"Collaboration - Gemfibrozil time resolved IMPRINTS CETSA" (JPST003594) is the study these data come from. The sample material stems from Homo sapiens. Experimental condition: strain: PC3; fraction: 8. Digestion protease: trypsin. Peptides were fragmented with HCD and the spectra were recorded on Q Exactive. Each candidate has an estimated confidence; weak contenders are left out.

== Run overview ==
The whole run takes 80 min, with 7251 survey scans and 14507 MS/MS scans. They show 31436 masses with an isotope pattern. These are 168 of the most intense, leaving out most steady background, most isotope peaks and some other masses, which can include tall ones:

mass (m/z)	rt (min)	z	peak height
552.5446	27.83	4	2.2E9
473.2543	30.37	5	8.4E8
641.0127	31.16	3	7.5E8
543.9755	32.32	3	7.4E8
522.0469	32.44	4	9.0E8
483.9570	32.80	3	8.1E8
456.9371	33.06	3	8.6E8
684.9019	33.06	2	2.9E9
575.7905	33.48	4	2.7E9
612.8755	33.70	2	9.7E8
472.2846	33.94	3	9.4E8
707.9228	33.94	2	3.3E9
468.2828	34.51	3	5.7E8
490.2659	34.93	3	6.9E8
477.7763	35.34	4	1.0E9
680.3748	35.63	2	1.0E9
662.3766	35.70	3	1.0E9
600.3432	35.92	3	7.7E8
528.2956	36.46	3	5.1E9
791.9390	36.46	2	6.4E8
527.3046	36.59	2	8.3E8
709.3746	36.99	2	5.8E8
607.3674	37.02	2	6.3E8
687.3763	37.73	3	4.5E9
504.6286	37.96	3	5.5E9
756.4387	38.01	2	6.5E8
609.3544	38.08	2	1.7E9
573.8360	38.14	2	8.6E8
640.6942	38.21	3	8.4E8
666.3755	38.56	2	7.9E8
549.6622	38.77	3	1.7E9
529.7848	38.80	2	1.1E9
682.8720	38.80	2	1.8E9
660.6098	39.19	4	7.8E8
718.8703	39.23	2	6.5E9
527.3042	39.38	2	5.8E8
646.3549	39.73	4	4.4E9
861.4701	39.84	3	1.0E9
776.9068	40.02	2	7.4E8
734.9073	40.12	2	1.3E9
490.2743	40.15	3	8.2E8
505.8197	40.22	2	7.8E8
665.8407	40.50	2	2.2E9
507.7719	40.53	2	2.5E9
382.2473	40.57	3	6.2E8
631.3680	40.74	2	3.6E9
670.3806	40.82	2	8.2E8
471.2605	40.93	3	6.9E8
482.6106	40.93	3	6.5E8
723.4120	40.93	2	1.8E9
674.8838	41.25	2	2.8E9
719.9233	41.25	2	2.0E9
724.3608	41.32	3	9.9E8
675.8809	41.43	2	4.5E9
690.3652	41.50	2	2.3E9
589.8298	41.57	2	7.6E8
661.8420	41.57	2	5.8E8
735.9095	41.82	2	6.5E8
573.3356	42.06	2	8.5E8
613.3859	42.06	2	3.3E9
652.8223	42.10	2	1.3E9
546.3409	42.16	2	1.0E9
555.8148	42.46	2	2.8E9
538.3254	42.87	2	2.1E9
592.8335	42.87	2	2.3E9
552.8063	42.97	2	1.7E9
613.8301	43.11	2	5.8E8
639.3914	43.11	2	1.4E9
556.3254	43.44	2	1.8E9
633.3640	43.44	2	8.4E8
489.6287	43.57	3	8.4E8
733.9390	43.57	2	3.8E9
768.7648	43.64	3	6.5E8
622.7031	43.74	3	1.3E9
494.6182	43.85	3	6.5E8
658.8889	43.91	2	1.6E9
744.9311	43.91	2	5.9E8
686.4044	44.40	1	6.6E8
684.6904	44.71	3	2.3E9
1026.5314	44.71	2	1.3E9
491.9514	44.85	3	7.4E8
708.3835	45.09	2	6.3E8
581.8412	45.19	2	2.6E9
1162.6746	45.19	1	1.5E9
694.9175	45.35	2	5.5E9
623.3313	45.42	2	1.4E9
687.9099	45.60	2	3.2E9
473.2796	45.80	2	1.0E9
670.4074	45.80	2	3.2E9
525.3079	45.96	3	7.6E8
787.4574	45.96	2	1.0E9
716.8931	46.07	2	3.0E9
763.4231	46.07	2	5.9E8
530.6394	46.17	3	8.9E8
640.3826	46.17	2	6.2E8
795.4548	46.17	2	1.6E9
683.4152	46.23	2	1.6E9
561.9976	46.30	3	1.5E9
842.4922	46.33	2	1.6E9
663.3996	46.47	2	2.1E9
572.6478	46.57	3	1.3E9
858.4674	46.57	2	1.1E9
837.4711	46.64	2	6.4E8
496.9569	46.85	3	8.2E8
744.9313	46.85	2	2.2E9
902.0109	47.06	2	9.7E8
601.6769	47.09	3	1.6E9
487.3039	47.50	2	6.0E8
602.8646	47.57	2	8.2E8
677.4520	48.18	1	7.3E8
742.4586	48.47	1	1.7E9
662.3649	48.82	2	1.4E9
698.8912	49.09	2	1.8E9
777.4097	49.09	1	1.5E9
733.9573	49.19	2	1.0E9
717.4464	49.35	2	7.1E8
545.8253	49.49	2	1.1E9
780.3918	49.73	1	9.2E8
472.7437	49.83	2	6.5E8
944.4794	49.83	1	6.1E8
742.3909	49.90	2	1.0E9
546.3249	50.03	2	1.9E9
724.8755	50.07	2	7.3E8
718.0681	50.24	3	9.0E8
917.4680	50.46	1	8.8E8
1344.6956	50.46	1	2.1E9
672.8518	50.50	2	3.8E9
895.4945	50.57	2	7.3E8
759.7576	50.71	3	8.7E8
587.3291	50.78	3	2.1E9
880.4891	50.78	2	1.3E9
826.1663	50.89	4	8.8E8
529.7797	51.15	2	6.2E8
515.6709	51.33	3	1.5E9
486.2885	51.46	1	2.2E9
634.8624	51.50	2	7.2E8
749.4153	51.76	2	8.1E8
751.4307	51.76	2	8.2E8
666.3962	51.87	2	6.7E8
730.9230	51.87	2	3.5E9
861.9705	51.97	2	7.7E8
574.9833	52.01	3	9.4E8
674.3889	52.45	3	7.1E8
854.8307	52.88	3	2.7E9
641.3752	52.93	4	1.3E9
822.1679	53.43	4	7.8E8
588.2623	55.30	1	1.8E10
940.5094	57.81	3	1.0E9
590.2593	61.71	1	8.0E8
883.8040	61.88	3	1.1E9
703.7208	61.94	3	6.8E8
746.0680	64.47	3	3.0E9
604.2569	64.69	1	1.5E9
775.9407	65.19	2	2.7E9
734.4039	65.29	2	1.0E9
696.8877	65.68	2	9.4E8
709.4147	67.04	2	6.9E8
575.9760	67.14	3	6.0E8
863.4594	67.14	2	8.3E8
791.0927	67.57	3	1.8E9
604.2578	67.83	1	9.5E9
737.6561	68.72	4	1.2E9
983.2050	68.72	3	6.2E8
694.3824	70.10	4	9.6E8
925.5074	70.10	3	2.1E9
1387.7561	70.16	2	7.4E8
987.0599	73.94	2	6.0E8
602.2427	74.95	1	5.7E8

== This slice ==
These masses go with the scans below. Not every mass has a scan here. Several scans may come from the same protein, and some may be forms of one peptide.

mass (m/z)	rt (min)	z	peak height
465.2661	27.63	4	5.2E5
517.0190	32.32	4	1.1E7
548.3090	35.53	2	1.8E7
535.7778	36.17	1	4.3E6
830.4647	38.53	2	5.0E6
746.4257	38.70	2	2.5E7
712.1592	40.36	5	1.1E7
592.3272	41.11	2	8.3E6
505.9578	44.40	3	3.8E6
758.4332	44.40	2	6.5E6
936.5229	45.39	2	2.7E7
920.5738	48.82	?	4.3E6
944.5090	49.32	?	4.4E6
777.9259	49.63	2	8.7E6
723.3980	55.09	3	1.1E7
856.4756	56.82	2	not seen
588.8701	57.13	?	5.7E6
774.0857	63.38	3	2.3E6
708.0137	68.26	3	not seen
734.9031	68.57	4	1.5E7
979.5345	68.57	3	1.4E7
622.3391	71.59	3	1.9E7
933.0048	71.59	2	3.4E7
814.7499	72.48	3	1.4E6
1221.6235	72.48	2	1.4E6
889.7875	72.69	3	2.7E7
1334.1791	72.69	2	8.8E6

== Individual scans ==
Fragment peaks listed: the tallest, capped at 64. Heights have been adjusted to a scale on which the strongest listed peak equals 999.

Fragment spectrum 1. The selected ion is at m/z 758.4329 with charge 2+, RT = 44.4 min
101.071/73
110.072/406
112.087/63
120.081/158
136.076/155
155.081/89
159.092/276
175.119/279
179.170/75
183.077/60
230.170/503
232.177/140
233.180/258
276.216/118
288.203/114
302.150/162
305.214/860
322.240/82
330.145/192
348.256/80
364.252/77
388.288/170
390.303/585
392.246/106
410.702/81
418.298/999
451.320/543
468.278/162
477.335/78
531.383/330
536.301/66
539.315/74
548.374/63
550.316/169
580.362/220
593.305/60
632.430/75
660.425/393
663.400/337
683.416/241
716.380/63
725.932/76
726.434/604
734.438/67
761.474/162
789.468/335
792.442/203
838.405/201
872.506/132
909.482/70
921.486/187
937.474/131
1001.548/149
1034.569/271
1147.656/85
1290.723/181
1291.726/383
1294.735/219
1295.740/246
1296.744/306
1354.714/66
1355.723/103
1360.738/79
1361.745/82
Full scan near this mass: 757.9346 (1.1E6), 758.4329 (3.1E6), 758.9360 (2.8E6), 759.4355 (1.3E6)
What it could be:
- [TMTpro]-ILEEM[Oxidation]EK[TMTpro] (fairly confident)
Source protein: Calmodulin-regulated spectrin-associated protein 2 (CAMSAP2, Q08AD1) (or a close relative)
Assigned peaks:
- 451.320: y_1
- 580.362: y_2
- 418.298: b_1
- 531.383: b_2
- 660.425: b_3
- 789.468: b_4
- 663.400: y_3-CH4SO
- 792.442: y_4-CH4SO
- 921.486: y_5-CH4SO
- 1034.569: y_6-CH4SO
- 872.506: b_5-CH4SO
- 1001.548: b_6-CH4SO
- 390.303: a_1
- 632.430: a_3
- 761.474: a_4
- 726.434: precursor-CH4SO²⁺
- 305.214: intact tag

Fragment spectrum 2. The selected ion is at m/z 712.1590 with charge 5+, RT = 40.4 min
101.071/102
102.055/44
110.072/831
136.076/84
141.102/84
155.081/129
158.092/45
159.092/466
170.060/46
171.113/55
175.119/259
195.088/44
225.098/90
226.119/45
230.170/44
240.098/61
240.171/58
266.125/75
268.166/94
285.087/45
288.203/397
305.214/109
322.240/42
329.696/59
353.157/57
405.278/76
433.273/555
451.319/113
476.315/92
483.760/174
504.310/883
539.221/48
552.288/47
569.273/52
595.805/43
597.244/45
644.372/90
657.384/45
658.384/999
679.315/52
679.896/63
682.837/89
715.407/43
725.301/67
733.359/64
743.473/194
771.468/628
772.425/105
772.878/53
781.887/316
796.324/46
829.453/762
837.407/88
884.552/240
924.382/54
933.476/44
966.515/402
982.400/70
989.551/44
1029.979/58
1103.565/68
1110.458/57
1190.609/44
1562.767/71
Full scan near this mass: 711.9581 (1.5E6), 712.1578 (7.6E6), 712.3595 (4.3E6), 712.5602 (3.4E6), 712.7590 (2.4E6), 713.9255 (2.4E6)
What it could be:
- [TMTpro]-QAPGLLWDASHQQEQPTSSSHHGGAGAVEIR selected as M+1 (confident)
Source protein: Bcl2-associated agonist of cell death (BAD, Q92934)
Assigned peaks:
- 175.119: y_1
- 288.203: y_2
- 644.372: y_6
- 715.407: y_7
- 772.425: y_8
- 829.453: y_9
- 966.515: y_10
- 483.760: y_10²⁺
- 1103.565: y_11
- 552.288: y_11²⁺
- 1190.609: y_12
- 595.805: y_12²⁺
- 682.837: y_14²⁺
- 733.359: y_15²⁺
- 1562.767: y_16
- 781.887: y_16²⁺
- 433.273: b_1
- 504.310: b_2
- 658.384: b_4
- 771.468: b_5
- 884.552: b_6
- 933.476: b_14²⁺
- 158.092: y_1-NH3
- 772.878: y_16-H2O²⁺
- 837.407: y_17-NH3²⁺
- 1029.979: y_20-NH3²⁺
- 405.278: a_1
- 476.315: a_2
- 743.473: a_5
- 155.081: internal PG
- 171.113: internal GL
- 195.088: internal HG
- 225.098: internal SH
- 226.119: internal QP
- 266.125: internal HQ
- 268.166: internal PGL
- 353.157: internal SHQ
- 101.071: immonium Q
- 102.055: immonium E
- 110.072: immonium H
- 159.092: immonium W
- 305.214: intact tag

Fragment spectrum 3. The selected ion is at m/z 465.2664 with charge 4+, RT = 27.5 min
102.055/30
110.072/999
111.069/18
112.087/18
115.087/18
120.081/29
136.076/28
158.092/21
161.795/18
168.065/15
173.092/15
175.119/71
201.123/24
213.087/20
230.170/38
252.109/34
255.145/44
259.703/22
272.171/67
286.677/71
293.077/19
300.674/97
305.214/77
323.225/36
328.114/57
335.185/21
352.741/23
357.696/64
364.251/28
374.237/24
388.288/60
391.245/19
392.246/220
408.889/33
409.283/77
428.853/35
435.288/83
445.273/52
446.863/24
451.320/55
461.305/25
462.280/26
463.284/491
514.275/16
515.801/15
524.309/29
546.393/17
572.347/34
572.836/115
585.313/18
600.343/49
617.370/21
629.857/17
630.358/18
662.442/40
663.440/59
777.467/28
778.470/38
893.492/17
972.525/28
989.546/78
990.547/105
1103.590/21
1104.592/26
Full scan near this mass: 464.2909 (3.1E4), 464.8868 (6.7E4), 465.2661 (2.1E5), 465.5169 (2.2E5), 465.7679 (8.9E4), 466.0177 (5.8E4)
What it could be:
- [TMTpro]-SAHNPDDIK[TMTpro]PR (confident)
Source protein: Protein CASC3 (CASC3, O15234)
Assigned peaks:
- 175.119: y_1
- 272.171: y_2
- 352.741: y_3²⁺
- 409.283: y_4²⁺
- 524.309: y_6²⁺
- 572.836: y_7²⁺
- 629.857: y_8²⁺
- 392.246: b_1
- 463.284: b_2
- 600.343: b_3
- 300.674: b_3²⁺
- 357.696: b_4²⁺
- 158.092: y_1-NH3
- 255.145: y_2-NH3
- 515.801: y_6-NH3²⁺
- 445.273: b_2-H2O
- 364.251: a_1
- 435.288: a_2
- 572.347: a_3
- 213.087: internal PD
- 252.109: internal HN
- 328.114: internal PDD
- 546.393: internal IK[TMTpro]
- 110.072: immonium H
- 112.087: immonium R-NH3
- 305.214: intact tag
- 630.358: y_8²⁺ M+1

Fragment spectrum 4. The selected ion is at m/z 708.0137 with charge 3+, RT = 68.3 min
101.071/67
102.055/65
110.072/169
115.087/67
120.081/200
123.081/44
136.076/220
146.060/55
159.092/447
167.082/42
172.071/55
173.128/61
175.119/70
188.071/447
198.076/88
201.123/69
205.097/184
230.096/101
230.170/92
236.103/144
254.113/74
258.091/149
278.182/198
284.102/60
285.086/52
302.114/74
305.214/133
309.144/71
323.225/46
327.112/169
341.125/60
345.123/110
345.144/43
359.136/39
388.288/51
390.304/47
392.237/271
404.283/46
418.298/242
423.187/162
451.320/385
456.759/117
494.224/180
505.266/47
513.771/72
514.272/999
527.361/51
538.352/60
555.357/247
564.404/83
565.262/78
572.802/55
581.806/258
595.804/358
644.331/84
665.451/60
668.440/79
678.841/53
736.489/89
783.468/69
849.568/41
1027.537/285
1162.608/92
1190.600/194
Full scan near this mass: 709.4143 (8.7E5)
What it could be:
- [TMTpro]-LHLDEDYPC[Carbamidomethyl]SLVGNW (confident)
Source protein: Protein NipSnap homolog 1 (NIPSNAP1, Q9BPW8)
Assigned peaks:
- 205.097: y_1
- 418.298: b_1
- 555.357: b_2
- 278.182: b_2²⁺
- 668.440: b_3
- 783.468: b_4
- 392.237: b_4²⁺
- 456.759: b_5²⁺
- 1027.537: b_6
- 514.272: b_6²⁺
- 1190.600: b_7
- 595.804: b_7²⁺
- 644.331: b_8²⁺
- 302.114: y_2-NH3
- 359.136: y_3-NH3
- 505.266: b_6-H2O²⁺
- 390.304: a_1
- 527.361: a_2
- 1162.608: a_7
- 172.071: internal GN
- 173.128: internal SL-CO
- 201.123: internal SL
- 230.096: internal PC[Carbamidomethyl]-CO
- 258.091: internal PC[Carbamidomethyl]
- 327.112: internal PC[Carbamidomethyl]S-H2O
- 345.123: internal PC[Carbamidomethyl]S
- 102.055: immonium E
- 110.072: immonium H
- 136.076: immonium Y
- 159.092: immonium W
- 305.214: intact tag

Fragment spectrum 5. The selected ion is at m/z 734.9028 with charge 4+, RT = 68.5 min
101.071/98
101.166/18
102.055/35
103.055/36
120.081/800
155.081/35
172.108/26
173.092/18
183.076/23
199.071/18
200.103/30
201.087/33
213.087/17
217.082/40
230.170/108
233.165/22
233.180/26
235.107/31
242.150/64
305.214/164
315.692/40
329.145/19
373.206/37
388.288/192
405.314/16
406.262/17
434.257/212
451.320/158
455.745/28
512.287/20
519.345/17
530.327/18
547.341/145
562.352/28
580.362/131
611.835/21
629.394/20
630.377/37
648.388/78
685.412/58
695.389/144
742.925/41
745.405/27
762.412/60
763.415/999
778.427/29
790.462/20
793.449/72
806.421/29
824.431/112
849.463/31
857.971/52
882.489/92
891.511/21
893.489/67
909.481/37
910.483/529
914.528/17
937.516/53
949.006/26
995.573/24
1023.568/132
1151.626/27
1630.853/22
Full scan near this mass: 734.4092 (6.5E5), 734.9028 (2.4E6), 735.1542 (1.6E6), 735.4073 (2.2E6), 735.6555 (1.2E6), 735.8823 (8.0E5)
What it could be:
- [TMTpro]-ELTDFLQAETDK[TMTpro]LEDEK[TMTpro] (confident)
Source protein: Fos-related antigen 1 (FOSL1, P15407)
Assigned peaks:
- 451.320: y_1
- 580.362: y_2
- 695.389: y_3
- 824.431: y_4
- 937.516: y_5
- 685.412: y_6²⁺
- 742.925: y_7²⁺
- 793.449: y_8²⁺
- 857.971: y_9²⁺
- 893.489: y_10²⁺
- 434.257: b_1
- 547.341: b_2
- 648.388: b_3
- 763.415: b_4
- 910.483: b_5
- 1023.568: b_6
- 1151.626: b_7
- 562.352: y_2-H2O
- 806.421: y_4-H2O
- 849.463: y_9-NH3²⁺
- 949.006: y_11-NH3²⁺
- 630.377: b_3-H2O
- 745.405: b_4-H2O
- 406.262: a_1
- 519.345: a_2
- 882.489: a_5
- 995.573: a_6
- 172.108: internal QA-CO
- 173.092: internal AE-CO
- 183.076: internal AE-H2O
- 199.071: internal TD-H2O
- 200.103: internal QA
- 201.087: internal AE
- 217.082: internal TD
- 242.150: internal LQ
- 329.145: internal QAE
- 778.427: internal ETDK[TMTpro]
- 790.462: internal DK[TMTpro]LE
- 101.071: immonium Q
- 102.055: immonium E
- 120.081: immonium F
- 305.214: intact tag

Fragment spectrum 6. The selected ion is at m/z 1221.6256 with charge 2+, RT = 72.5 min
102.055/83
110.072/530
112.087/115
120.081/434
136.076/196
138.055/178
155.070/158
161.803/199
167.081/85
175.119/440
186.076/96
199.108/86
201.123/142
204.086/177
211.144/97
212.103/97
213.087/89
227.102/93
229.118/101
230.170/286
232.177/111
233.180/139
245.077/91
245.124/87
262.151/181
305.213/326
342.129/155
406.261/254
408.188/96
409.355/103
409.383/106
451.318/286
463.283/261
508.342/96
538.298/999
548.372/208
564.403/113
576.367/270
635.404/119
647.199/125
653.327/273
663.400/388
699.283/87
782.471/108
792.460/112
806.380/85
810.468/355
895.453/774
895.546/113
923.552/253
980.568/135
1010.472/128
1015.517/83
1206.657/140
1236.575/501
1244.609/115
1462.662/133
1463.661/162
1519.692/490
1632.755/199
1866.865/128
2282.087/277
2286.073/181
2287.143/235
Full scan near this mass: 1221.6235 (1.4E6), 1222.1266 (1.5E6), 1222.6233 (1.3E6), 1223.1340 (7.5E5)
What it could be:
- [TMTpro]-TGLSFLGPEPEDLEDLYSR (confident)
Source protein: 26S proteasome regulatory subunit 6B (PSMC4, P43686)
Assigned peaks:
- 175.119: y_1
- 262.151: y_2
- 538.298: y_4
- 653.327: y_5
- 895.453: y_7
- 1010.472: y_8
- 1236.575: y_10
- 1462.662: y_12
- 1519.692: y_13
- 1866.865: y_16
- 406.261: b_1
- 463.283: b_2
- 576.367: b_3
- 663.400: b_4
- 810.468: b_5
- 923.552: b_6
- 980.568: b_7
- 1206.657: b_9
- 245.124: y_2-NH3
- 408.188: y_3-NH3
- 792.460: b_5-H2O
- 548.372: a_3
- 635.404: a_4
- 782.471: a_5
- 199.108: internal PE-CO
- 201.123: internal LS
- 227.102: internal PE
- 229.118: internal DL
- 245.077: internal ED
- 342.129: internal PED
- 699.283: internal PEDLED
- 102.055: immonium E
- 112.087: immonium R-NH3
- 120.081: immonium F
- 136.076: immonium Y
- 305.213: intact tag
- 1463.661: y_12 M+1

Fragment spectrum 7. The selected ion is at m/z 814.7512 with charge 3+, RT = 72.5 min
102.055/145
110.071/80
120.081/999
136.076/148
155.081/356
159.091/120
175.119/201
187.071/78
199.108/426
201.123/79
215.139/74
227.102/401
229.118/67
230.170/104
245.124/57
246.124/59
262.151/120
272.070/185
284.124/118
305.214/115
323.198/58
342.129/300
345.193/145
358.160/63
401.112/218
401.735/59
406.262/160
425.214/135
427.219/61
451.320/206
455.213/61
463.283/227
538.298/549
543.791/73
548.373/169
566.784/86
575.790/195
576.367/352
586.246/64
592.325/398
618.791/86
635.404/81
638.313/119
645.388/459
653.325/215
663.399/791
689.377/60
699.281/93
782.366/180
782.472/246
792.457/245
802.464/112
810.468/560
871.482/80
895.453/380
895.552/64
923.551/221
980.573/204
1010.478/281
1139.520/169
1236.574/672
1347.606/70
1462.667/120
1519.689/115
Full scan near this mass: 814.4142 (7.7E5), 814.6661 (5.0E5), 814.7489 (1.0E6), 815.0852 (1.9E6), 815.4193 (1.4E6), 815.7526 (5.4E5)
The same neutral mass as scan 6, in a different charge state and at about the same time. Shared peaks include scan 6's y_2, y_4, y_5, y_7, y_8, y_10, y_12 and y_13.
What it could be:
- [TMTpro]-TGLSFLGPEPEDLEDLYSR (confident)
Source protein: 26S proteasome regulatory subunit 6B (PSMC4, P43686)
Assigned peaks:
- 175.119: y_1
- 262.151: y_2
- 425.214: y_3
- 538.298: y_4
- 653.325: y_5
- 782.366: y_6
- 895.453: y_7
- 1010.478: y_8
- 1139.520: y_9
- 1236.574: y_10
- 618.791: y_10²⁺
- 1462.667: y_12
- 1519.689: y_13
- 406.262: b_1
- 463.283: b_2
- 576.367: b_3
- 663.399: b_4
- 810.468: b_5
- 923.551: b_6
- 980.573: b_7
- 245.124: y_2-NH3
- 1347.606: y_11-H2O
- 645.388: b_4-H2O
- 792.457: b_5-H2O
- 548.373: a_3
- 635.404: a_4
- 782.472: a_5
- 895.552: a_6
- 155.081: internal GP
- 199.108: internal PE-CO
- 201.123: internal LS
- 227.102: internal PE
- 229.118: internal DL
- 284.124: internal GPE
- 342.129: internal PED
- 358.160: internal EDL
- 455.213: internal PEDL
- 699.281: internal PEDLED
- 102.055: immonium E
- 120.081: immonium F
- 136.076: immonium Y
- 305.214: intact tag

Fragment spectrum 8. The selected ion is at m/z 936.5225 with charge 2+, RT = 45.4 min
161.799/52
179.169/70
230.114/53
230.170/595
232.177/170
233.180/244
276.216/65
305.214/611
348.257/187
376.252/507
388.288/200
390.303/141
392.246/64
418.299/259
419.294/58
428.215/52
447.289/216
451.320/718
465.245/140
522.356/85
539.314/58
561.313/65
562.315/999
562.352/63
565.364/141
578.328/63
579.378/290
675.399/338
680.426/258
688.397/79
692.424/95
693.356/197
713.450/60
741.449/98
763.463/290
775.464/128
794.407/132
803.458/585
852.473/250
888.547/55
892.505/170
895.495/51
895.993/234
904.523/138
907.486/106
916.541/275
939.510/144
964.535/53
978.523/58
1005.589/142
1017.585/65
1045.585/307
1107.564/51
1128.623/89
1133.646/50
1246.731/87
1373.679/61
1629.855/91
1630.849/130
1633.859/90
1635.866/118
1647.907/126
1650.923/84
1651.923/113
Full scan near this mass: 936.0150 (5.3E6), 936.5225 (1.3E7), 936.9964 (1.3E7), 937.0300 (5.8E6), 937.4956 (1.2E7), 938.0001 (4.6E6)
What it could be:
- [TMTpro]-AADLQLEM[Oxidation]TQK[TMTpro] (confident)
Source protein: Branched-chain-amino-acid aminotransferase, mitochondrial (BCAT2, O15382)
Assigned peaks:
- 451.320: y_1
- 579.378: y_2
- 680.426: y_3
- 376.252: b_1
- 447.289: b_2
- 562.315: b_3
- 675.399: b_4
- 803.458: b_5
- 916.541: b_6
- 1045.585: b_7
- 562.352: y_2-NH3
- 763.463: y_4-CH4SO
- 892.505: y_5-CH4SO
- 1005.589: y_6-CH4SO
- 1133.646: y_7-CH4SO
- 1246.731: y_8-CH4SO
- 1128.623: b_8-CH4SO
- 348.257: a_1
- 419.294: a_2
- 775.464: a_5
- 888.547: a_6
- 1017.585: a_7
- 904.523: precursor-CH4SO²⁺
- 230.114: internal TQ
- 428.215: internal ADLQ
- 305.214: intact tag

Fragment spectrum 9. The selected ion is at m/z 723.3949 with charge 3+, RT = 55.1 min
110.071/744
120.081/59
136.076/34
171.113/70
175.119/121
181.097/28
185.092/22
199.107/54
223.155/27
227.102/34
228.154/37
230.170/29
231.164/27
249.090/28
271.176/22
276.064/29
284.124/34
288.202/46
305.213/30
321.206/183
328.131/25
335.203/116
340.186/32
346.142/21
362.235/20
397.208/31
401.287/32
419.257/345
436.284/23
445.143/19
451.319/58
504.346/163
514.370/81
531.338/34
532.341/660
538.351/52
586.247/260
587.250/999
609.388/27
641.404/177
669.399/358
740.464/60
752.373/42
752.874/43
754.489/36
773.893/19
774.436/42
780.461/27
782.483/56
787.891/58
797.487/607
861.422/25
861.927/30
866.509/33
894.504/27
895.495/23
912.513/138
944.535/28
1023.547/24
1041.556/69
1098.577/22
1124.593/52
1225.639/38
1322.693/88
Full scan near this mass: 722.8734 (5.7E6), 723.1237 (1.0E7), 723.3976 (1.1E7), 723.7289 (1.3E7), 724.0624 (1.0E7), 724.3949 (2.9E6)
What it could be:
- [TMTpro]-NLHIPTM[Oxidation]EN[Deamidated]GPELILR (confident)
Source protein: Branched-chain-amino-acid aminotransferase, mitochondrial (BCAT2, O15382)
Assigned peaks:
- 175.119: y_1
- 288.202: y_2
- 401.287: y_3
- 514.370: y_4
- 740.464: y_6
- 797.487: y_7
- 912.513: y_8
- 1041.556: y_9
- 419.257: b_1
- 532.341: b_2
- 669.399: b_3
- 335.203: b_3²⁺
- 782.483: b_4
- 271.176: y_2-NH3
- 780.461: y_7-NH3
- 894.504: y_8-H2O
- 895.495: y_8-NH3
- 1023.547: y_9-H2O
- 1124.593: y_10-CH4SO
- 1225.639: y_11-CH4SO
- 1322.693: y_12-CH4SO
- 504.346: a_2
- 641.404: a_3
- 754.489: a_4
- 171.113: internal PT-CO
- 181.097: internal PT-H2O
- 199.107: internal PT
- 227.102: internal PE
- 249.090: internal TM[Oxidation]
- 284.124: internal GPE
- 328.131: internal PTM[Oxidation]-H2O
- 340.186: internal PEL
- 346.142: internal PTM[Oxidation]
- 397.208: internal GPEL
- 110.071: immonium H
- 305.213: intact tag

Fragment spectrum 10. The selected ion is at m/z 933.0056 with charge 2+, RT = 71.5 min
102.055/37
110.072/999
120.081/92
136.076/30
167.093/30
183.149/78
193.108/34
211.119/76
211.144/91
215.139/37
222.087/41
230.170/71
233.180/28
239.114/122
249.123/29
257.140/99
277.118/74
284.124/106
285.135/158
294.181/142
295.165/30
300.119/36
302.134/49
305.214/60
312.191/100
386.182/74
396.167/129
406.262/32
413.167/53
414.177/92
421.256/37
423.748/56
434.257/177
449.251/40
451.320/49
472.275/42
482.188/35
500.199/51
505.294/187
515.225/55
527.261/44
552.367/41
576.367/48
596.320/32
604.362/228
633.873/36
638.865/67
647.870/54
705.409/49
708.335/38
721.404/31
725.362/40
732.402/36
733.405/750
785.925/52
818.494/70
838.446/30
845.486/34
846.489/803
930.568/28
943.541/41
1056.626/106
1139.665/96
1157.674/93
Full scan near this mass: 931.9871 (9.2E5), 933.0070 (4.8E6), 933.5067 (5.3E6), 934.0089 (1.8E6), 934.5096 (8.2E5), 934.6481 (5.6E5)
What it could be:
- [TMTpro]-EAVELPLTHFELY (confident)
Source protein: 26S proteasome regulatory subunit 6B (PSMC4, P43686)
Assigned peaks:
- 295.165: y_2
- 708.335: y_5
- 434.257: b_1
- 505.294: b_2
- 604.362: b_3
- 733.405: b_4
- 846.489: b_5
- 943.541: b_6
- 1056.626: b_7
- 1157.674: b_8
- 647.870: b_9²⁺
- 721.404: b_10²⁺
- 785.925: b_11²⁺
- 1139.665: b_8-H2O
- 638.865: b_9-H2O²⁺
- 406.262: a_1
- 576.367: a_3
- 705.409: a_4
- 818.494: a_5
- 183.149: internal LP-CO
- 211.119: internal TH-CO
- 211.144: internal LP
- 215.139: internal LT
- 239.114: internal TH
- 249.123: internal FE-CO
- 257.140: internal HF-CO
- 277.118: internal FE
- 285.135: internal HF
- 294.181: internal PLT-H2O
- 312.191: internal PLT
- 386.182: internal THF
- 396.167: internal HFE-H2O
- 414.177: internal HFE
- 449.251: internal PLTH
- 515.225: internal THFE
- 527.261: internal HFEL
- 596.320: internal PLTHF
- 725.362: internal PLTHFE
- 102.055: immonium E
- 110.072: immonium H
- 120.081: immonium F
- 136.076: immonium Y
- 305.214: intact tag

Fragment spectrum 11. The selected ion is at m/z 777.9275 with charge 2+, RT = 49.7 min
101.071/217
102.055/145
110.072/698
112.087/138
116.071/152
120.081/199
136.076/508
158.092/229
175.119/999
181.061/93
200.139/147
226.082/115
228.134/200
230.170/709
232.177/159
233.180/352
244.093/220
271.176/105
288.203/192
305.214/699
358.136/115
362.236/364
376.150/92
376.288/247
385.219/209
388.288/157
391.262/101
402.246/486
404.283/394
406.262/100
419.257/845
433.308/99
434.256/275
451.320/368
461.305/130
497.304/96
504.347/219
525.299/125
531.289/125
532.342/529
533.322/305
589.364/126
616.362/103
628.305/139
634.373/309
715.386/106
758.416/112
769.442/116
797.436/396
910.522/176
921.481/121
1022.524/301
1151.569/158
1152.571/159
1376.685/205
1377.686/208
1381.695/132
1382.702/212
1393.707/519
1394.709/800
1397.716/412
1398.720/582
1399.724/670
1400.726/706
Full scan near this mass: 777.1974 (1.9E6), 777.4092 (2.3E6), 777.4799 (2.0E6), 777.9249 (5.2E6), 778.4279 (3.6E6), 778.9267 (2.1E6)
What it could be:
- [TMTpro]-VETYLNENLR (confident)
Source protein: Structural maintenance of chromosomes protein 3 (SMC3, Q9UQE7)
Assigned peaks:
- 175.119: y_1
- 288.203: y_2
- 402.246: y_3
- 531.289: y_4
- 758.416: y_6
- 921.481: y_7
- 1022.524: y_8
- 1151.569: y_9
- 404.283: b_1
- 533.322: b_2
- 634.373: b_3
- 797.436: b_4
- 910.522: b_5
- 158.092: y_1-NH3
- 271.176: y_2-NH3
- 385.219: y_3-NH3
- 628.305: y_5-NH3
- 616.362: b_3-H2O
- 376.288: a_1
- 769.442: a_4
- 358.136: internal NEN
- 102.055: immonium E
- 112.087: immonium R-NH3
- 136.076: immonium Y
- 305.214: intact tag
- 1152.571: y_9 M+1

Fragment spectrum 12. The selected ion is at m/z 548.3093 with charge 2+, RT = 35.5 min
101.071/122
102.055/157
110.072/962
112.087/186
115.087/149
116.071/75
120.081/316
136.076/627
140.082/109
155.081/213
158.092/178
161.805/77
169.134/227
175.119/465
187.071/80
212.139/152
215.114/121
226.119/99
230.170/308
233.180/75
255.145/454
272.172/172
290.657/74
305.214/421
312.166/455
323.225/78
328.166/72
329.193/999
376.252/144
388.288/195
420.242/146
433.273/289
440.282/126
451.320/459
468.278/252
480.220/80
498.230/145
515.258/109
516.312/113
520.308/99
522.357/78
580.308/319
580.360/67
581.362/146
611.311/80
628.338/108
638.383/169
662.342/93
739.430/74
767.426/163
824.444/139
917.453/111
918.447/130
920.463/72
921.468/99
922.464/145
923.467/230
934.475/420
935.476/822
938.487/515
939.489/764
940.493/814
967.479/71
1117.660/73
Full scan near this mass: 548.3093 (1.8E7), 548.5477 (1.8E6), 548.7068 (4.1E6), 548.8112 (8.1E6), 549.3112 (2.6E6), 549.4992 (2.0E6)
What it could be:
- [TMTpro]-YLGEGPR (confident)
Source protein: 26S proteasome regulatory subunit 6B (PSMC4, P43686)
Assigned peaks:
- 175.119: y_1
- 272.172: y_2
- 329.193: y_3
- 515.258: y_5
- 628.338: y_6
- 468.278: b_1
- 581.362: b_2
- 638.383: b_3
- 767.426: b_4
- 824.444: b_5
- 158.092: y_1-NH3
- 255.145: y_2-NH3
- 312.166: y_3-NH3
- 498.230: y_5-NH3
- 611.311: y_6-NH3
- 440.282: a_1
- 739.430: a_4
- 102.055: immonium E
- 112.087: immonium R-NH3
- 136.076: immonium Y
- 305.214: intact tag

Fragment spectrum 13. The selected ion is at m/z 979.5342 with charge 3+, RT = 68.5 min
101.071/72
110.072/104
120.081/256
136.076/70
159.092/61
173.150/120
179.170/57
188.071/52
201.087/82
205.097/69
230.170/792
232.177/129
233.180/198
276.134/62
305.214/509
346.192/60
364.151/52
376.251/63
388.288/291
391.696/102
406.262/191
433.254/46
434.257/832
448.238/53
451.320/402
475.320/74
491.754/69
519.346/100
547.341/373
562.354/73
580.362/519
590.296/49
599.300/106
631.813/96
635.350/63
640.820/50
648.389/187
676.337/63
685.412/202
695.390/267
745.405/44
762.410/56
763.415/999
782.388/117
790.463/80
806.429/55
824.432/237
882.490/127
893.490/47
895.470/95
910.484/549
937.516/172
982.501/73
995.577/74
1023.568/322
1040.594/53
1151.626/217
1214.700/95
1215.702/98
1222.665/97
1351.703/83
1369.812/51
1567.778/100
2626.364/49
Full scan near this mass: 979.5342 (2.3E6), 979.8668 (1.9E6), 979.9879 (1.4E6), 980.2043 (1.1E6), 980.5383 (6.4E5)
Same neutral mass as scan 5, at another charge and at about the same time. Recurring here: that scan's b_7, y_1, y_2, y_3, y_4, y_5, y_6²⁺ and y_10²⁺.
What it could be:
- [TMTpro]-ELTDFLQAETDK[TMTpro]LEDEK[TMTpro] (confident)
Source protein: Fos-related antigen 1 (FOSL1, P15407)
Assigned peaks:
- 451.320: y_1
- 580.362: y_2
- 695.390: y_3
- 824.432: y_4
- 937.516: y_5
- 1369.812: y_6
- 685.412: y_6²⁺
- 893.490: y_10²⁺
- 434.257: b_1
- 547.341: b_2
- 648.389: b_3
- 763.415: b_4
- 910.484: b_5
- 1023.568: b_6
- 1151.626: b_7
- 1222.665: b_8
- 1351.703: b_9
- 1567.778: b_11
- 562.354: y_2-H2O
- 806.429: y_4-H2O
- 745.405: b_4-H2O
- 406.262: a_1
- 519.346: a_2
- 882.490: a_5
- 995.577: a_6
- 201.087: internal AE
- 364.151: internal TDF
- 790.463: internal DK[TMTpro]LE
- 101.071: immonium Q
- 120.081: immonium F
- 305.214: intact tag

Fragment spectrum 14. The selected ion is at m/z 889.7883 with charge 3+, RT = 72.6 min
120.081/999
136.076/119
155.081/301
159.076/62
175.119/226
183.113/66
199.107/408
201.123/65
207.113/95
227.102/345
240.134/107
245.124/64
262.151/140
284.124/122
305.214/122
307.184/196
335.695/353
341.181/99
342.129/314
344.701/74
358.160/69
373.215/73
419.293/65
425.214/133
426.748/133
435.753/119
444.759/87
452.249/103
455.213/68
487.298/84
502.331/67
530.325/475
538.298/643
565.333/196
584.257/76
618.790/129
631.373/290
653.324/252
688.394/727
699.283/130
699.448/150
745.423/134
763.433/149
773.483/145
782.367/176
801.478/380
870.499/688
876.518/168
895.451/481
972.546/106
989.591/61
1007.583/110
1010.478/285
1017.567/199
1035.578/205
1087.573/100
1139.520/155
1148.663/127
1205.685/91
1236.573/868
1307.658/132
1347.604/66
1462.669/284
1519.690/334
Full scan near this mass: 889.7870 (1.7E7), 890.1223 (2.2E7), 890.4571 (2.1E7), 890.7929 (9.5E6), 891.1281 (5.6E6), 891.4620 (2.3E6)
Compared with scan 6, this peptide measures about 225.11 Da heavier. The peaks in common include scan 6's y_2, y_4, y_5, y_7, y_8, y_10, y_12 and y_13. Shifted by that mass: scan 6's b_1 to 631.373 (b_3 here), b_2 to 688.394 (b_4 here), b_3 to 801.478 (b_5 here), b_5 to 1035.578 (b_7 here), b_6 to 1148.663 (b_8 here).
What it could be:
- [TMTpro]-PQTGLSFLGPEPEDLEDLYSR (confident)
Source protein: 26S proteasome regulatory subunit 6B (PSMC4, P43686)
Assigned peaks:
- 175.119: y_1
- 262.151: y_2
- 425.214: y_3
- 538.298: y_4
- 653.324: y_5
- 782.367: y_6
- 895.451: y_7
- 1010.478: y_8
- 1139.520: y_9
- 1236.573: y_10
- 618.790: y_10²⁺
- 1462.669: y_12
- 1519.690: y_13
- 530.325: b_2
- 631.373: b_3
- 688.394: b_4
- 801.478: b_5
- 1035.578: b_7
- 1148.663: b_8
- 1205.685: b_9
- 245.124: y_2-NH3
- 1347.604: y_11-H2O
- 870.499: b_6-H2O
- 1017.567: b_7-H2O
- 502.331: a_2
- 773.483: a_5
- 1007.583: a_7
- 155.081: internal GP
- 159.076: internal TG
- 183.113: internal LS-H2O
- 199.107: internal PE-CO
- 201.123: internal LS
- 227.102: internal PE
- 284.124: internal GPE
- 342.129: internal PED
- 358.160: internal EDL
- 455.213: internal PEDL
- 584.257: internal PEDLE
- 699.283: internal PEDLED
- 120.081: immonium F
- 136.076: immonium Y
- 305.214: intact tag

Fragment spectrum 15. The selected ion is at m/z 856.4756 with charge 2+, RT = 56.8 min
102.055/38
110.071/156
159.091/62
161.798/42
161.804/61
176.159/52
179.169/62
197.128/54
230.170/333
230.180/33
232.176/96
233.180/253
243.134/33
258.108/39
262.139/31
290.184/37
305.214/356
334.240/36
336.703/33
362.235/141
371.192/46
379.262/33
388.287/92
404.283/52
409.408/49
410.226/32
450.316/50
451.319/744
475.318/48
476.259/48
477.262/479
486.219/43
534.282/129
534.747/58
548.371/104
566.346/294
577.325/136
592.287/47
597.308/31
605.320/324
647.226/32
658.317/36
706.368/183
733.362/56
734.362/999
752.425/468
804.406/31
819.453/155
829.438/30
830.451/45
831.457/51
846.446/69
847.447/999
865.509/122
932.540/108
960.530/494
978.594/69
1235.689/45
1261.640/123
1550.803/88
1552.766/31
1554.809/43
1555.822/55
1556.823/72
What it could be:
- [TMTpro]-GDGAELIWDK[TMTpro] (confident)
Source protein: SUMO-activating enzyme subunit 2 (UBA2, Q9UBT2)
Assigned peaks:
- 451.319: y_1
- 566.346: y_2
- 752.425: y_3
- 865.509: y_4
- 978.594: y_5
- 1235.689: y_8
- 362.235: b_1
- 477.262: b_2
- 534.282: b_3
- 605.320: b_4
- 734.362: b_5
- 847.447: b_6
- 960.530: b_7
- 1261.640: b_9
- 829.438: b_6-H2O
- 334.240: a_1
- 577.325: a_4
- 706.368: a_5
- 819.453: a_6
- 932.540: a_7
- 243.134: internal EL
- 258.108: internal GAE
- 371.192: internal GAEL
- 102.055: immonium E
- 159.091: immonium W
- 305.214: intact tag

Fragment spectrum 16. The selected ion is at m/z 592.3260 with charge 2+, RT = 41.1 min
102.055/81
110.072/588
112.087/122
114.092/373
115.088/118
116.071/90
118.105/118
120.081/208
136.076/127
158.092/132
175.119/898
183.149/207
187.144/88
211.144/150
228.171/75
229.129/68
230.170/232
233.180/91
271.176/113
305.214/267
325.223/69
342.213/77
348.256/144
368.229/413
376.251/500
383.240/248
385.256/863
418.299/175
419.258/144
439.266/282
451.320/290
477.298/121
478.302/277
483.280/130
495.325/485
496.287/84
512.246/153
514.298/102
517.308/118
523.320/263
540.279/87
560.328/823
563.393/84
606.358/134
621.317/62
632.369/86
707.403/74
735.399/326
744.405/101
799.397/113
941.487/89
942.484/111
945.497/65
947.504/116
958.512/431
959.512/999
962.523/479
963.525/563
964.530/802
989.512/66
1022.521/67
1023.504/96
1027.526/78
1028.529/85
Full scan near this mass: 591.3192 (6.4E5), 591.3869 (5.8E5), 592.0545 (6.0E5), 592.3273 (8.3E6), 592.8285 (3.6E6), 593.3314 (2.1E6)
What it could be:
- [TMTpro]-AFM[Oxidation]EPLR (confident)
Source protein: Probable JmjC domain-containing histone demethylation protein 2C (JMJD1C, Q15652)
Assigned peaks:
- 175.119: y_1
- 385.256: y_3
- 514.298: y_4
- 376.251: b_1
- 523.320: b_2
- 799.397: b_4
- 158.092: y_1-NH3
- 271.176: y_2-NH3
- 368.229: y_3-NH3
- 496.287: y_4-H2O
- 744.405: y_6-CH4SO
- 606.358: b_3-CH4SO
- 735.399: b_4-CH4SO
- 348.256: a_1
- 495.325: a_2
- 560.328: precursor-CH4SO²⁺
- 102.055: immonium E
- 112.087: immonium R-NH3
- 120.081: immonium F
- 305.214: intact tag

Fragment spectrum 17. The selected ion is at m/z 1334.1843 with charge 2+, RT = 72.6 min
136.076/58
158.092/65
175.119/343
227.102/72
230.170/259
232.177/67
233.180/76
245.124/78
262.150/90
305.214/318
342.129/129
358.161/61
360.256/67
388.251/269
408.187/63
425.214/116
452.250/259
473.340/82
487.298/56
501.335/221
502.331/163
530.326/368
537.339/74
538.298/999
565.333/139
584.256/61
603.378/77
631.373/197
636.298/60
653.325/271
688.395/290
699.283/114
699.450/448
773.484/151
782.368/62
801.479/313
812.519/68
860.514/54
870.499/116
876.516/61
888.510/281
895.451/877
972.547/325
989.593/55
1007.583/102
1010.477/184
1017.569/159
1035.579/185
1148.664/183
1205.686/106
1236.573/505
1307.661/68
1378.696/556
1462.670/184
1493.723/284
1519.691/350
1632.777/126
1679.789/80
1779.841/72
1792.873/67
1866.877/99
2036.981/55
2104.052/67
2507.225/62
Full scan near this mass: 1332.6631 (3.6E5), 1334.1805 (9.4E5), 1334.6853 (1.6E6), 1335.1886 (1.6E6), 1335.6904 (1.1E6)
Same neutral mass as scan 14, in a different charge state and at about the same time. Recurring here: that scan's y_4, y_5, y_6, y_7, y_8, y_10, y_12 and y_13.
What it could be:
- [TMTpro]-PQTGLSFLGPEPEDLEDLYSR (fairly confident)
Source protein: 26S proteasome regulatory subunit 6B (PSMC4, P43686)
Assigned peaks:
- 175.119: y_1
- 262.150: y_2
- 425.214: y_3
- 538.298: y_4
- 653.325: y_5
- 782.368: y_6
- 895.451: y_7
- 1010.477: y_8
- 1236.573: y_10
- 1462.670: y_12
- 1519.691: y_13
- 1632.777: y_14
- 1779.841: y_15
- 1866.877: y_16
- 2036.981: y_18
- 530.326: b_2
- 631.373: b_3
- 688.395: b_4
- 801.479: b_5
- 888.510: b_6
- 1035.579: b_7
- 1148.664: b_8
- 1205.686: b_9
- 158.092: y_1-NH3
- 245.124: y_2-NH3
- 408.187: y_3-NH3
- 636.298: y_5-NH3
- 870.499: b_6-H2O
- 1017.569: b_7-H2O
- 502.331: a_2
- 603.378: a_3
- 773.484: a_5
- 860.514: a_6
- 1007.583: a_7
- 227.102: internal PE
- 342.129: internal PED
- 358.161: internal EDL
- 584.256: internal PEDLE
- 699.283: internal PEDLED
- 136.076: immonium Y
- 305.214: intact tag

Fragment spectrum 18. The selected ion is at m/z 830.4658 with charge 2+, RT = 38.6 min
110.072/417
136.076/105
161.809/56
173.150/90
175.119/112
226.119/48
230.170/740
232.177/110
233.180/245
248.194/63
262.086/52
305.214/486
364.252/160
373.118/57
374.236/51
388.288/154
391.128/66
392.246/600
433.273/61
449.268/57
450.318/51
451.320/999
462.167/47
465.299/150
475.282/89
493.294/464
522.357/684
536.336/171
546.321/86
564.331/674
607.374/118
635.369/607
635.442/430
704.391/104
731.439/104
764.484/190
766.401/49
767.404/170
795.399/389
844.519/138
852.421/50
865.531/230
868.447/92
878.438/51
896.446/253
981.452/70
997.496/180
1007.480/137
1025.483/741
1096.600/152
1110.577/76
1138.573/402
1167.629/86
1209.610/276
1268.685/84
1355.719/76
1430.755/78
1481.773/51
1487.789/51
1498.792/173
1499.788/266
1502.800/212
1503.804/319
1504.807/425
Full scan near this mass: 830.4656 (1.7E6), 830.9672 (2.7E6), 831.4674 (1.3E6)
What it could be:
- [TMTpro]-STAAC[Carbamidomethyl]TELAK[TMTpro] (confident)
Source protein: Phosphoribosyl pyrophosphate synthase-associated protein 1 (PRPSAP1, Q14558)
Assigned peaks:
- 451.320: y_1
- 522.357: y_2
- 635.442: y_3
- 764.484: y_4
- 865.531: y_5
- 433.273: y_5²⁺
- 1096.600: y_7
- 1167.629: y_8
- 1268.685: y_9
- 392.246: b_1
- 493.294: b_2
- 564.331: b_3
- 635.369: b_4
- 795.399: b_5
- 896.446: b_6
- 1025.483: b_7
- 1138.573: b_8
- 1209.610: b_9
- 475.282: b_2-H2O
- 546.321: b_3-H2O
- 878.438: b_6-H2O
- 1007.480: b_7-H2O
- 364.252: a_1
- 465.299: a_2
- 536.336: a_3
- 607.374: a_4
- 767.404: a_5
- 868.447: a_6
- 997.496: a_7
- 1110.577: a_8
- 262.086: internal C[Carbamidomethyl]T
- 373.118: internal C[Carbamidomethyl]TE-H2O
- 391.128: internal C[Carbamidomethyl]TE
- 462.167: internal AC[Carbamidomethyl]TE
- 305.214: intact tag

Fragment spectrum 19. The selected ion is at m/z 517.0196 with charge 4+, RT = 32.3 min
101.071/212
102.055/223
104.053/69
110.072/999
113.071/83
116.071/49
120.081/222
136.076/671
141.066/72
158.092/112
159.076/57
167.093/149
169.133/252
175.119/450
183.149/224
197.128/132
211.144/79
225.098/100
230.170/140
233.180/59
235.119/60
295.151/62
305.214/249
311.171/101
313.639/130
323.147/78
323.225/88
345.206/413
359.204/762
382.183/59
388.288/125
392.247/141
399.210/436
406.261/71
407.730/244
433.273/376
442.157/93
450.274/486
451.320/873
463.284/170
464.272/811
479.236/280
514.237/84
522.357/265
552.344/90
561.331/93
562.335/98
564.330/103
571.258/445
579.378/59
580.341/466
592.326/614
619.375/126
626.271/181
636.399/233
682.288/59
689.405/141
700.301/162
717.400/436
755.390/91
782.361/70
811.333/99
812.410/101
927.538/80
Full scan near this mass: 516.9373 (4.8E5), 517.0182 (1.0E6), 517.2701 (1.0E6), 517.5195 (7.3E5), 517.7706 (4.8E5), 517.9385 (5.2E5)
What it could be:
- [TMTpro]-QFHPLPVNQEGDSHR (confident)
Source protein: FGGY carbohydrate kinase domain-containing protein (FGGY, Q96C11)
Assigned peaks:
- 175.119: y_1
- 399.210: y_3
- 514.237: y_4
- 571.258: y_5
- 700.301: y_6
- 433.273: b_1
- 580.341: b_2
- 717.400: b_3
- 359.204: b_3²⁺
- 407.730: b_4²⁺
- 927.538: b_5
- 464.272: b_5²⁺
- 562.335: b_7²⁺
- 158.092: y_1-NH3
- 295.151: y_2-NH3
- 382.183: y_3-NH3
- 682.288: y_6-H2O
- 811.333: y_7-NH3
- 552.344: a_2
- 689.405: a_3
- 169.133: internal PV-CO
- 183.149: internal PL-CO
- 197.128: internal PV
- 211.144: internal PL
- 225.098: internal SH
- 235.119: internal HP
- 311.171: internal PVN
- 101.071: immonium Q
- 102.055: immonium E
- 110.072: immonium H
- 120.081: immonium F
- 305.214: intact tag

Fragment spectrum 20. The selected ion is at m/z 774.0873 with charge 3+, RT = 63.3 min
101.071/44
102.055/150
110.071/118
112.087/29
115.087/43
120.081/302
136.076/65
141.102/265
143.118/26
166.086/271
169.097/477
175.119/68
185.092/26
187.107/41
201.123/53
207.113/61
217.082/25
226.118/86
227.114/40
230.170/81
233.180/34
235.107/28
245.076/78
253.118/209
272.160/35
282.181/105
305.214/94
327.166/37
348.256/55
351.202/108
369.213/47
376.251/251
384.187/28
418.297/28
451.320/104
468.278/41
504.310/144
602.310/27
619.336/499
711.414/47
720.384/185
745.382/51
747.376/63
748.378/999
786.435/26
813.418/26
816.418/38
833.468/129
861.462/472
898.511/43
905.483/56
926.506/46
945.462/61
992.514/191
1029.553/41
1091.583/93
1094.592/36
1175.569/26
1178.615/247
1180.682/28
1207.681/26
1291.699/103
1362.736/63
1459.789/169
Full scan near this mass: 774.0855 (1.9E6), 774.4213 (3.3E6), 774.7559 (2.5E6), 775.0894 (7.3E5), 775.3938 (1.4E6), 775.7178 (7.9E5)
What it could be:
- [TMTpro]-AQDEIPALSVSRPQTGLSF (confident)
Source protein: 26S proteasome regulatory subunit 6B (PSMC4, P43686)
Assigned peaks:
- 166.086: y_1
- 253.118: y_2
- 905.483: y_8
- 992.514: y_9
- 1091.583: y_10
- 1178.615: y_11
- 1291.699: y_12
- 1362.736: y_13
- 1459.789: y_14
- 376.251: b_1
- 504.310: b_2
- 619.336: b_3
- 748.378: b_4
- 861.462: b_5
- 1029.553: b_7
- 786.435: b_12²⁺
- 235.107: y_2-H2O
- 602.310: b_3-NH3
- 348.256: a_1
- 720.384: a_4
- 833.468: a_5
- 141.102: internal PA-CO
- 169.097: internal PA
- 187.107: internal SV
- 201.123: internal LS
- 217.082: internal DE-CO
- 226.118: internal PQ
- 245.076: internal DE
- 272.160: internal ALS
- 282.181: internal IPA
- 327.166: internal PQT
- 369.213: internal PALS
- 384.187: internal PQTG
- 468.278: internal PALSV
- 101.071: immonium Q
- 102.055: immonium E
- 112.087: immonium R-NH3
- 120.081: immonium F
- 305.214: intact tag

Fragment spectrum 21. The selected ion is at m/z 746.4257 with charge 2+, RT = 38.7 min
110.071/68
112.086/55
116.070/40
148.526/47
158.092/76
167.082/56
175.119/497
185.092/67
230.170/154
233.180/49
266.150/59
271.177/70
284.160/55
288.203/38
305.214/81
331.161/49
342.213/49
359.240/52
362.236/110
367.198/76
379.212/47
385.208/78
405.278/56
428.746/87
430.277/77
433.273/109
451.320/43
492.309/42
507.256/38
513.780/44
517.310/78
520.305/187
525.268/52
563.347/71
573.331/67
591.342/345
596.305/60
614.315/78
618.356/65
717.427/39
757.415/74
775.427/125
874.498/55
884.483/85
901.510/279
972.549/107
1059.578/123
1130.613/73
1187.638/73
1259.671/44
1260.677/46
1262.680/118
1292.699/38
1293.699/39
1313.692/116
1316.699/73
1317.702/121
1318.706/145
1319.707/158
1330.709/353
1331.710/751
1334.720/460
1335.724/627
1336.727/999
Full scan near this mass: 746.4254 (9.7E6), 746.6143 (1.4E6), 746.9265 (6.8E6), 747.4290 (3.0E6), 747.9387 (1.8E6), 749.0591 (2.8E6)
What it could be:
- [TMTpro]-GASAPSVTSAALR (confident)
Source protein: Aflatoxin B1 aldehyde reductase member 2 (AKR7A2, O43488)
Assigned peaks:
- 175.119: y_1
- 288.203: y_2
- 359.240: y_3
- 430.277: y_4
- 517.310: y_5
- 618.356: y_6
- 717.427: y_7
- 901.510: y_9
- 972.549: y_10
- 1059.578: y_11
- 1130.613: y_12
- 362.236: b_1
- 433.273: b_2
- 520.305: b_3
- 591.342: b_4
- 775.427: b_6
- 874.498: b_7
- 158.092: y_1-NH3
- 271.177: y_2-NH3
- 342.213: y_3-NH3
- 884.483: y_9-NH3
- 573.331: b_4-H2O
- 757.415: b_6-H2O
- 405.278: a_2
- 492.309: a_3
- 563.347: a_4
- 266.150: internal PSV-H2O
- 284.160: internal PSV
- 331.161: internal TSAA
- 385.208: internal PSVT
- 112.086: immonium R-NH3
- 305.214: intact tag

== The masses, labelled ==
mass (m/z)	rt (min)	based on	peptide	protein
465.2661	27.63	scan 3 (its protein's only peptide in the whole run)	[TMTpro]-SAHNPDDIK[TMTpro]PR	CASC3 (rests on one peptide)
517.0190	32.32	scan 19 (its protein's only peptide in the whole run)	[TMTpro]-QFHPLPVNQEGDSHR	FGGY (rests on one peptide)
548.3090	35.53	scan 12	[TMTpro]-YLGEGPR	PSMC4
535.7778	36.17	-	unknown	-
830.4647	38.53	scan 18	[TMTpro]-STAAC[Carbamidomethyl]TELAK[TMTpro]	PRPSAP1
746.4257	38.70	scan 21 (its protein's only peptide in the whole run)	[TMTpro]-GASAPSVTSAALR	AKR7A2 (rests on one peptide)
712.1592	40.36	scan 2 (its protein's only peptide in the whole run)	[TMTpro]-QAPGLLWDASHQQEQPTSSSHHGGAGAVEIR selected as M+1	BAD (rests on one peptide)
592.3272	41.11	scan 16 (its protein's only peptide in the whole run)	[TMTpro]-AFM[Oxidation]EPLR	JMJD1C (rests on one peptide)
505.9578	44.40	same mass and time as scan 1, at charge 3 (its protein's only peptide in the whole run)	[TMTpro]-ILEEM[Oxidation]EK[TMTpro]	CAMSAP2 (or a close relative) (rests on one peptide)
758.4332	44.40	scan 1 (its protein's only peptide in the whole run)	[TMTpro]-ILEEM[Oxidation]EK[TMTpro]	CAMSAP2 (or a close relative) (rests on one peptide)
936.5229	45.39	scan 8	[TMTpro]-AADLQLEM[Oxidation]TQK[TMTpro]	BCAT2
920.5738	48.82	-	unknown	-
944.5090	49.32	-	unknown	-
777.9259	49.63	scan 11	[TMTpro]-VETYLNENLR	SMC3
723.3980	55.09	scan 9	[TMTpro]-NLHIPTM[Oxidation]EN[Deamidated]GPELILR	BCAT2
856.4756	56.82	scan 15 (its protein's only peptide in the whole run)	[TMTpro]-GDGAELIWDK[TMTpro]	UBA2 (rests on one peptide)
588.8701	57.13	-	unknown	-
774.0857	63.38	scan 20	[TMTpro]-AQDEIPALSVSRPQTGLSF	PSMC4
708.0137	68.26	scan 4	[TMTpro]-LHLDEDYPC[Carbamidomethyl]SLVGNW	NIPSNAP1
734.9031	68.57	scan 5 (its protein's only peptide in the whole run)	[TMTpro]-ELTDFLQAETDK[TMTpro]LEDEK[TMTpro]	FOSL1 (rests on one peptide)
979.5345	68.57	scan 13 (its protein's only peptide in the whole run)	[TMTpro]-ELTDFLQAETDK[TMTpro]LEDEK[TMTpro]	FOSL1 (rests on one peptide)
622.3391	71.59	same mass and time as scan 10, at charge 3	[TMTpro]-EAVELPLTHFELY	PSMC4
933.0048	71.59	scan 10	[TMTpro]-EAVELPLTHFELY	PSMC4
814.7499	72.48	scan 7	[TMTpro]-TGLSFLGPEPEDLEDLYSR	PSMC4
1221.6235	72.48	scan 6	[TMTpro]-TGLSFLGPEPEDLEDLYSR	PSMC4
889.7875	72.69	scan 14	[TMTpro]-PQTGLSFLGPEPEDLEDLYSR	PSMC4
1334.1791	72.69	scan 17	[TMTpro]-PQTGLSFLGPEPEDLEDLYSR	PSMC4

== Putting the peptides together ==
- Scans 6, 7, 10, 12, 14, 17 and 20: 5 peptides of 26S proteasome regulatory subunit 6B (PSMC4, P43686). These scans cover residues 11-43, 179-191 and 239-245 of its 418 residues.
- Scans 8 and 9: 2 peptides of Branched-chain-amino-acid aminotransferase, mitochondrial (BCAT2, O15382). These scans cover residues 34-44 and 356-371 of its 392 residues.